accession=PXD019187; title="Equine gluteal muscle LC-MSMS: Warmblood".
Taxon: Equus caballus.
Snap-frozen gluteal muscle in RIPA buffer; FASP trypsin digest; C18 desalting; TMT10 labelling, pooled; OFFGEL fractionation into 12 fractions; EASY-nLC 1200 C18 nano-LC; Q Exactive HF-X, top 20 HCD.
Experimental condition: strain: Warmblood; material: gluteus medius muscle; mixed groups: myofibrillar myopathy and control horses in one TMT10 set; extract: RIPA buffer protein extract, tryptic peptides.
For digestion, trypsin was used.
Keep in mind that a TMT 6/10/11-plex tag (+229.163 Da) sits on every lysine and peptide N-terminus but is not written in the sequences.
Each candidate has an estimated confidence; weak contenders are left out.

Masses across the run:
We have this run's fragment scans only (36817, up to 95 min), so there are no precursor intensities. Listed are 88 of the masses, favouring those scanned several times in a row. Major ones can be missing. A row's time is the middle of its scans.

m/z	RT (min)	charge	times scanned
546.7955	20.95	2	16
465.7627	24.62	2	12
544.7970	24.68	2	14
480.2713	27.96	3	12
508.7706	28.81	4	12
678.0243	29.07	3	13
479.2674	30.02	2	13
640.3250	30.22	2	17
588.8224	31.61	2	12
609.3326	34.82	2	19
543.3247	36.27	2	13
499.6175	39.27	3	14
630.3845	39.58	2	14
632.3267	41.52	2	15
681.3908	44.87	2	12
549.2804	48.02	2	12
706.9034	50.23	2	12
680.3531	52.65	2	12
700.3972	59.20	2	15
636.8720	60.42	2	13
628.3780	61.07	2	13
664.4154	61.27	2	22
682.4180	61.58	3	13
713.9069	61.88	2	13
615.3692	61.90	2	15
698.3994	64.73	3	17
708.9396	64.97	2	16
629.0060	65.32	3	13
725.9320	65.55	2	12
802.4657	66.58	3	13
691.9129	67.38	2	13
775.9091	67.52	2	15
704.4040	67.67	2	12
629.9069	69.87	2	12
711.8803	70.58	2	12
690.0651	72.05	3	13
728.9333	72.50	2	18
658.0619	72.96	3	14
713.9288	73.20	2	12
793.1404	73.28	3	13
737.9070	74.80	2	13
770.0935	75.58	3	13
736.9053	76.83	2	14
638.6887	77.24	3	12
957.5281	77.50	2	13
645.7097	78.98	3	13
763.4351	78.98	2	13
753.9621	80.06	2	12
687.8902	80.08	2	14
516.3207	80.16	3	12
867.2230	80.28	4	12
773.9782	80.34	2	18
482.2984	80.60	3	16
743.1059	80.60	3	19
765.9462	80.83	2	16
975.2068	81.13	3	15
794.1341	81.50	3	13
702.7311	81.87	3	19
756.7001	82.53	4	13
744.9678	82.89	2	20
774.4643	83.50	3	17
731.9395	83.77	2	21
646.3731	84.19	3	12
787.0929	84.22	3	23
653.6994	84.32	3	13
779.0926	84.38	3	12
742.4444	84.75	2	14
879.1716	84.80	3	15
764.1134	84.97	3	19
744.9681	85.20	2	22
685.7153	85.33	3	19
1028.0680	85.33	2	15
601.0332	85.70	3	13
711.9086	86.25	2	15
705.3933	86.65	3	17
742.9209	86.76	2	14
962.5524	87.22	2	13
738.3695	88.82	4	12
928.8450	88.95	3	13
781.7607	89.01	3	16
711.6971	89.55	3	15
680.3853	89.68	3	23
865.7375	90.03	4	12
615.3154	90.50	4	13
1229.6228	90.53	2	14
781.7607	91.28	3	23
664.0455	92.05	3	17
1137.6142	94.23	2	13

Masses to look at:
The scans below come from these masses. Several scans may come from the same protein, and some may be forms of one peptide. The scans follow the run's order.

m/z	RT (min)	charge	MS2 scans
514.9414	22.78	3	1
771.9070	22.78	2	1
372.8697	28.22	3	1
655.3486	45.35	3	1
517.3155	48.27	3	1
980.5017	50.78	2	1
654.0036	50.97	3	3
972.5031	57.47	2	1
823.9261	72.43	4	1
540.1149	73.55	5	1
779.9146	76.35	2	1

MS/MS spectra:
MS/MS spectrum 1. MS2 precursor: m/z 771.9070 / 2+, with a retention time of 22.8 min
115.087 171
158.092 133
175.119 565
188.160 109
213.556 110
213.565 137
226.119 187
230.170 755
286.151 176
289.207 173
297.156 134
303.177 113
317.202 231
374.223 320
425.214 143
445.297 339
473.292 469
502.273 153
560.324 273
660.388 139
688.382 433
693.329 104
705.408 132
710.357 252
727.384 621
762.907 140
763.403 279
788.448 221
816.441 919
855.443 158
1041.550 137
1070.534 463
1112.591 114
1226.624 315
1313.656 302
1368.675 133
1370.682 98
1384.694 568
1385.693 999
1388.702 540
Proposed sequence: SGVSQQPQAQQR, 99%
Protein: Sorbin and SH3 domain containing 1 (SORBS1, F7E2J6)
Peak labels: 816.44 -> b6, 230.17 -> whole tag, 727.38 -> y6, 175.12 -> y1, 473.29 -> b3, 1070.53 -> y9, 688.38 -> b5, 445.30 -> a3, 374.22 -> b2, 1226.62 -> y11, 763.40 -> p-NH3²⁺, 560.32 -> b4, 710.36 -> y6-NH3, 317.20 -> b1, 788.45 -> a6, 226.12 -> int(QP), 286.15 -> y2-NH3, 289.21 -> a1, 855.44 -> y7, 502.27 -> y4, 425.21 -> int(QPQA), 762.91 -> p-H2O²⁺, 660.39 -> a5, 1041.55 -> b8, 297.16 -> int(PQA), 158.09 -> y1-NH3, 1112.59 -> b9, 303.18 -> y2

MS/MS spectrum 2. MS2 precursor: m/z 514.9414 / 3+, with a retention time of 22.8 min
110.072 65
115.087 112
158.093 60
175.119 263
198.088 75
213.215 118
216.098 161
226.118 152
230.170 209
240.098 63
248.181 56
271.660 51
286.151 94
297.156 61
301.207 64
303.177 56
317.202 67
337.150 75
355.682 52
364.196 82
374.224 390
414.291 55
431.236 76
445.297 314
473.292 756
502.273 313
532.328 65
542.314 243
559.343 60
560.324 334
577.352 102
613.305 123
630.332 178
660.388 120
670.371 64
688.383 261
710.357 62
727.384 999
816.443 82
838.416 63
The same neutral mass as scan 1, in a different charge state and at about the same time. The peaks in common include that scan's b3, b4, b5, b6, y1, y2, y4 and y6.
Proposed sequence: SGVSQQPQAQQR, 99%
Protein: Sorbin and SH3 domain containing 1 (SORBS1, F7E2J6)
Peak labels: 727.38 -> y6, 473.29 -> b3, 374.22 -> b2, 560.32 -> b4, 445.30 -> a3, 502.27 -> y4, 175.12 -> y1, 688.38 -> b5, 542.31 -> b4-H2O, 230.17 -> whole tag, 630.33 -> y5, 216.10 -> int(SQ), 226.12 -> int(QP), 613.31 -> y5-NH3, 660.39 -> a5, 286.15 -> y2-NH3, 364.20 -> y6²⁺, 816.44 -> b6, 431.24 -> y3, 198.09 -> int(SQ-H2O), 317.20 -> b1, 532.33 -> a4, 670.37 -> b5-H2O, 838.42 -> y7-NH3, 710.36 -> y6-NH3, 297.16 -> int(PQA), 158.09 -> y1-NH3, 303.18 -> y2, 355.68 -> y6-NH3²⁺

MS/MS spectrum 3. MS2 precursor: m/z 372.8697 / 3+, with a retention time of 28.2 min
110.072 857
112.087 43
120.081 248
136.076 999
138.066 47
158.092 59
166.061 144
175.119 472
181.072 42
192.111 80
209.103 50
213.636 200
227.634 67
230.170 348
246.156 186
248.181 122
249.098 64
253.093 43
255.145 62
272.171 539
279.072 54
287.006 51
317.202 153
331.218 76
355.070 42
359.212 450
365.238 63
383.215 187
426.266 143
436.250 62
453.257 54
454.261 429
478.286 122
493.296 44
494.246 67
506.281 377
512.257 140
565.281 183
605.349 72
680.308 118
Proposed sequence: EFVEHAR, 99%
Protein: Large ribosomal subunit protein mL45 (MRPL45, A0A9L0R3L4)
Peak labels: 110.07 -> immonium H, 175.12 -> y1, 359.21 -> b1, 506.28 -> b2, 230.17 -> whole tag, 120.08 -> immonium F, 383.22 -> y3, 246.16 -> y2, 512.26 -> y4, 478.29 -> a2, 192.11 -> y3²⁺, 331.22 -> a1, 605.35 -> b3, 494.25 -> y4-H2O, 158.09 -> y1-NH3, 209.10 -> int(HA), 112.09 -> immonium R-NH3

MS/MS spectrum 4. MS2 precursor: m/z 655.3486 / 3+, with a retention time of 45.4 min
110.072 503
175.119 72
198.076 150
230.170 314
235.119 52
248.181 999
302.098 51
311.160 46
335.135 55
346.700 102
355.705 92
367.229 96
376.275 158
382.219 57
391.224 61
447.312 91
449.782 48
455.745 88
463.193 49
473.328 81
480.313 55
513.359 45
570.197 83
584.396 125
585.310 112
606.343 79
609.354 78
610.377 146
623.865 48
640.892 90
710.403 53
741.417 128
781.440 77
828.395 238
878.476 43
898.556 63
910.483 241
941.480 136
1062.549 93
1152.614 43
Proposed sequence: HLETAEILGADTHTAR, 99%
Protein: Hydroxyacid-oxoacid transhydrogenase, mitochondrial (ADHFE1, F6U0R4)
Peak labels: 110.07 -> immonium H, 230.17 -> whole tag, 910.48 -> b6, 828.40 -> y8, 941.48 -> y9, 585.31 -> y5, 346.70 -> b4-H2O²⁺, 367.23 -> b1, 355.71 -> b4²⁺, 455.75 -> b6²⁺, 609.35 -> b3, 781.44 -> b5, 175.12 -> y1, 391.22 -> b5²⁺, 382.22 -> b5-H2O²⁺, 480.31 -> b2, 710.40 -> b4

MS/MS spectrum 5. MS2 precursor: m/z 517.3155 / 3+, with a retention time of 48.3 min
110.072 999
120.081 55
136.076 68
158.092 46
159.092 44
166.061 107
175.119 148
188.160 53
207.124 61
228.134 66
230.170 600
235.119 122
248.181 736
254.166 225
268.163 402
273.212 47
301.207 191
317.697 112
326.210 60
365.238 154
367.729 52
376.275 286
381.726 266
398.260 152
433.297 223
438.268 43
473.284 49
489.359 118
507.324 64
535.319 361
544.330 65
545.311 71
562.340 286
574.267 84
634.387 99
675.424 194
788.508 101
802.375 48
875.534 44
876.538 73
Proposed sequence: APHVQLIEGK, 99%
Protein: Protein 4.1 (EPB41L2, A0A3Q2LMX0)
Peak labels: 110.07 -> immonium H, 230.17 -> whole tag, 268.16 -> b3²⁺, 535.32 -> b3, 562.34 -> y3, 376.28 -> y1, 381.73 -> b5²⁺, 433.30 -> y2, 675.42 -> y4, 301.21 -> b1, 398.26 -> b2, 235.12 -> int(PH), 317.70 -> b4²⁺, 788.51 -> y5, 634.39 -> b4, 545.31 -> y3-NH3, 228.13 -> int(VQ), 544.33 -> y3-H2O, 507.32 -> a3, 207.12 -> int(PH-CO), 273.21 -> a1, 875.53 -> b6, 438.27 -> b6²⁺

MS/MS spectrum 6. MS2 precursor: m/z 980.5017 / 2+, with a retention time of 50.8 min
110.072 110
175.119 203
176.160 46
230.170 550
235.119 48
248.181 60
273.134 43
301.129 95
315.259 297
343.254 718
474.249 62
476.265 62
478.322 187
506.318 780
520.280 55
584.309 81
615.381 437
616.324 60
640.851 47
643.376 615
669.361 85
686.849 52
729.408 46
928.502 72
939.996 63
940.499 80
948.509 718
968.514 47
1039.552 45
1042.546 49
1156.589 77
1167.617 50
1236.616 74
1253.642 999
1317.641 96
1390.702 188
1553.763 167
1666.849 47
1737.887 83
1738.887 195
Proposed sequence: LYHPNNAQLGM[Oxidation]AVMR, 80%; LYHPNNAQLGMAVM[Oxidation]R, 20%
The peaks do not settle the modification site.
Protein: [histone H3]-lysine(4) N-trimethyltransferase (SMYD1, A0A3Q2I5T8)
Peak labels under the best match: 1253.64 -> y12-CH4SO, 506.32 -> b2, 948.51 -> p-CH4SO²⁺, 343.25 -> b1, 643.38 -> b3, 230.17 -> whole tag, 615.38 -> a3, 315.26 -> a1, 175.12 -> y1, 1390.70 -> y13-CH4SO, 478.32 -> a2, 1553.76 -> y14-CH4SO, 110.07 -> immonium H, 1317.64 -> y12, 301.13 -> int(YH), 669.36 -> b10²⁺, 584.31 -> b8²⁺, 1156.59 -> y11-CH4SO, 928.50 -> y9-CH4SO, 476.27 -> y4, 616.32 -> y6-CH4SO, 520.28 -> b7²⁺, 1167.62 -> b8, 1042.55 -> y10-CH4SO, 235.12 -> int(HP), 640.85 -> b9²⁺, 968.51 -> b6, 729.41 -> y7-CH4SO, 1039.55 -> b7, 273.13 -> int(YH-CO)

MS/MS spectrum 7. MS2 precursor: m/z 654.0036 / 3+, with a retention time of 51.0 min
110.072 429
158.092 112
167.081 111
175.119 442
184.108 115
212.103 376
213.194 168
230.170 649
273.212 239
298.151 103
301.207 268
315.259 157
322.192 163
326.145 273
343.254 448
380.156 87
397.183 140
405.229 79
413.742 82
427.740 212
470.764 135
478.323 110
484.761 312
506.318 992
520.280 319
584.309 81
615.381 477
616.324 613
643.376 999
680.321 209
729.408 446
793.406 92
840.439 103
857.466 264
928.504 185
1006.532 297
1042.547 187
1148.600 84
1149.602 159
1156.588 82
Proposed sequence: LYHPNNAQLGM[Oxidation]AVMR, 90%; LYHPNNAQLGMAVM[Oxidation]R, 10%
The peaks do not settle the modification site.
Protein: [histone H3]-lysine(4) N-trimethyltransferase (SMYD1, A0A3Q2I5T8)
Peak labels under the best match: 643.38 -> b3, 506.32 -> b2, 230.17 -> whole tag, 616.32 -> y6-CH4SO, 615.38 -> a3, 343.25 -> b1, 729.41 -> y7-CH4SO, 175.12 -> y1, 110.07 -> immonium H, 212.10 -> int(PN), 520.28 -> b7²⁺, 484.76 -> b6²⁺, 326.15 -> int(PNN), 857.47 -> y8-CH4SO, 427.74 -> b5²⁺, 680.32 -> y6, 1042.55 -> y10-CH4SO, 928.50 -> y9-CH4SO, 322.19 -> b3²⁺, 1149.60 -> b8-H2O, 315.26 -> a1, 397.18 -> int(PNNA), 184.11 -> int(PN-CO), 158.09 -> y1-NH3, 478.32 -> a2, 793.41 -> y7, 1156.59 -> y11-CH4SO, 584.31 -> b8²⁺, 405.23 -> y3

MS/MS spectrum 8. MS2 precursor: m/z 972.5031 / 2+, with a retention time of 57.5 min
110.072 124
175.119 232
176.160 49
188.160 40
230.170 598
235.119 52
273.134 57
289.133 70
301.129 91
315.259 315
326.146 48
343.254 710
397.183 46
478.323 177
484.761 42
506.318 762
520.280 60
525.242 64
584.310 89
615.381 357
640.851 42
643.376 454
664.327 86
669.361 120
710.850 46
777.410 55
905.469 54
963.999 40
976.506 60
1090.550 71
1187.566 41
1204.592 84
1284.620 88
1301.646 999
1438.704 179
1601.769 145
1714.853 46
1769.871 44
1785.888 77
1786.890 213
Relative to scan 7, this peptide measures about 16.00 Da lighter. Shared peaks include scan 7's b1, b2, b3, b7²⁺, b8²⁺ and y1. Shifted by that mass: that scan's y6 to 664.33, y7 to 777.41.
Proposed sequence: LYHPNNAQLGMAVMR, 99%
Protein: [histone H3]-lysine(4) N-trimethyltransferase (SMYD1, A0A3Q2I5T8)
Peak labels: 1301.65 -> y12, 506.32 -> b2, 343.25 -> b1, 230.17 -> whole tag, 643.38 -> b3, 615.38 -> a3, 315.26 -> a1, 175.12 -> y1, 1438.70 -> y13, 478.32 -> a2, 1601.77 -> y14, 110.07 -> immonium H, 669.36 -> b10²⁺, 301.13 -> int(YH), 584.31 -> b8²⁺, 1284.62 -> y12-NH3, 664.33 -> y6, 1204.59 -> y11, 1090.55 -> y10, 289.13 -> y2-NH3, 525.24 -> int(PNNAQ), 976.51 -> y9, 520.28 -> b7²⁺, 273.13 -> int(YH-CO), 777.41 -> y7, 905.47 -> y8, 235.12 -> int(HP), 326.15 -> int(PNN), 397.18 -> int(PNNA), 640.85 -> b9²⁺, 1187.57 -> y11-NH3, 964.00 -> p-NH3²⁺

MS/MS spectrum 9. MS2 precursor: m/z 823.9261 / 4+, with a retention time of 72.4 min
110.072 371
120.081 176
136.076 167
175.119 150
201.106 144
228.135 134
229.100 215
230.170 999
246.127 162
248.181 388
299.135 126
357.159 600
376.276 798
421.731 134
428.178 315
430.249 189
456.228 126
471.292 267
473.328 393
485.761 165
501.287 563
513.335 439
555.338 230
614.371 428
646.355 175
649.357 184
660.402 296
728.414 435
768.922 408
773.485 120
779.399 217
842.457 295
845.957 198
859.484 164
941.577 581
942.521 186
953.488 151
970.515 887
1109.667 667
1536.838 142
Proposed sequence: EAALNNQPMQVMAEPSNEPAPALFHK, 99%
Protein: [histone H3]-lysine(4) N-trimethyltransferase (SMYD1, A0A3Q2I5T8)
Peak labels: 230.17 -> whole tag, 970.52 -> b7, 376.28 -> y1, 1109.67 -> y8, 357.16 -> int(QPM), 941.58 -> y6, 501.29 -> b3, 513.34 -> y2, 728.41 -> b5, 614.37 -> b4, 768.92 -> y12²⁺, 110.07 -> immonium H, 428.18 -> int(EPSN), 660.40 -> y3, 842.46 -> b6, 471.29 -> y6²⁺, 555.34 -> y8²⁺, 229.10 -> int(PM), 430.25 -> b2, 942.52 -> a7, 120.08 -> immonium F, 953.49 -> b7-NH3, 201.11 -> int(PM-CO), 1536.84 -> y12, 228.14 -> int(LN), 456.23 -> int(PMQV), 299.14 -> int(PSN), 773.49 -> y4

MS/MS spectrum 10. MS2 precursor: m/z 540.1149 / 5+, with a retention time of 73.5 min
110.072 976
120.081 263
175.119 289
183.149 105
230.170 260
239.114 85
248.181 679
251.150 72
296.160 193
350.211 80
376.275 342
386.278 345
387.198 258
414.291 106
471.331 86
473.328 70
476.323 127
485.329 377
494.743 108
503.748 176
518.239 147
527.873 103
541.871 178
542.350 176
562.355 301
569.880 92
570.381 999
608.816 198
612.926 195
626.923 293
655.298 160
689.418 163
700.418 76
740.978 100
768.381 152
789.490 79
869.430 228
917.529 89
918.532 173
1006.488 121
Proposed sequence: AIKPTLGLIDPLHTLHMPDR, 99%
Protein: Hydroxyacid-oxoacid transhydrogenase, mitochondrial (ADHFE1, F6U0R4)
Peak labels: 570.38 -> b7²⁺, 110.07 -> immonium H, 485.33 -> b5²⁺, 386.28 -> b3²⁺, 626.92 -> b8²⁺, 175.12 -> y1, 230.17 -> whole tag, 387.20 -> y3, 869.43 -> y7, 608.82 -> y10²⁺, 541.87 -> b6²⁺, 503.75 -> y8²⁺, 655.30 -> y5, 768.38 -> y6, 518.24 -> y4, 476.32 -> b5-H2O²⁺, 1006.49 -> y8, 494.74 -> y8-H2O²⁺, 414.29 -> b2, 740.98 -> b10²⁺, 239.11 -> int(HT), 251.15 -> int(LH)

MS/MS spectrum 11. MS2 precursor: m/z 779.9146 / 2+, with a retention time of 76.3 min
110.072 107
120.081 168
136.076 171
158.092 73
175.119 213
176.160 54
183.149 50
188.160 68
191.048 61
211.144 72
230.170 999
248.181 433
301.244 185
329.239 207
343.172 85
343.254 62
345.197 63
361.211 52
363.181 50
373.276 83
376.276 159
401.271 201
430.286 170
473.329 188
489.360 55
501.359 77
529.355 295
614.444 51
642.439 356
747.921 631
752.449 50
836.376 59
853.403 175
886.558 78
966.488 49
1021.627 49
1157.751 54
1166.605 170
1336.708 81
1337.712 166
Proposed sequence: VTVIPFYM[Oxidation]GMR, 95%
Protein: DNA polymerase delta interacting protein 2 (POLDIP2, A0A3Q2KLL8)
Peak labels: 230.17 -> whole tag, 747.92 -> p-CH4SO²⁺, 642.44 -> b4, 529.36 -> b3, 175.12 -> y1, 329.24 -> b1, 301.24 -> a1, 853.40 -> y7-CH4SO, 136.08 -> immonium Y, 430.29 -> b2, 1166.61 -> y10-CH4SO, 120.08 -> immonium F, 886.56 -> b6, 501.36 -> a3, 158.09 -> y1-NH3, 614.44 -> a4, 363.18 -> y3, 966.49 -> y8-CH4SO

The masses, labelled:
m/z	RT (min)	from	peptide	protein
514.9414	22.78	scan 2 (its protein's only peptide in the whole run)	SGVSQQPQAQQR	SORBS1 (rests on one peptide)
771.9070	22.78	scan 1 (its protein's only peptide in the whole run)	SGVSQQPQAQQR	SORBS1 (rests on one peptide)
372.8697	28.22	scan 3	EFVEHAR	MRPL45
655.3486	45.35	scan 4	HLETAEILGADTHTAR	ADHFE1
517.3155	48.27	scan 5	APHVQLIEGK	EPB41L2
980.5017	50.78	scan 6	LYHPNNAQLGM[Oxidation]AVMR (site uncertain)	SMYD1
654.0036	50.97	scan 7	LYHPNNAQLGM[Oxidation]AVMR (site uncertain)	SMYD1
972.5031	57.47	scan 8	LYHPNNAQLGMAVMR	SMYD1
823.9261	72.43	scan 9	EAALNNQPMQVMAEPSNEPAPALFHK	SMYD1
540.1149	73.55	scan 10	AIKPTLGLIDPLHTLHMPDR	ADHFE1
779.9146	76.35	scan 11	VTVIPFYM[Oxidation]GMR	POLDIP2

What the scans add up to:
- Scans 4 and 10: 2 peptides of Hydroxyacid-oxoacid transhydrogenase, mitochondrial (ADHFE1, F6U0R4). These scans cover residues 215-234 and 380-395 of its 467 residues.
- Scans 6, 7, 8 and 9: 2 peptides of [histone H3]-lysine(4) N-trimethyltransferase (SMYD1, A0A3Q2I5T8). These scans cover residues 445-459 and 524-549 of its 551 residues.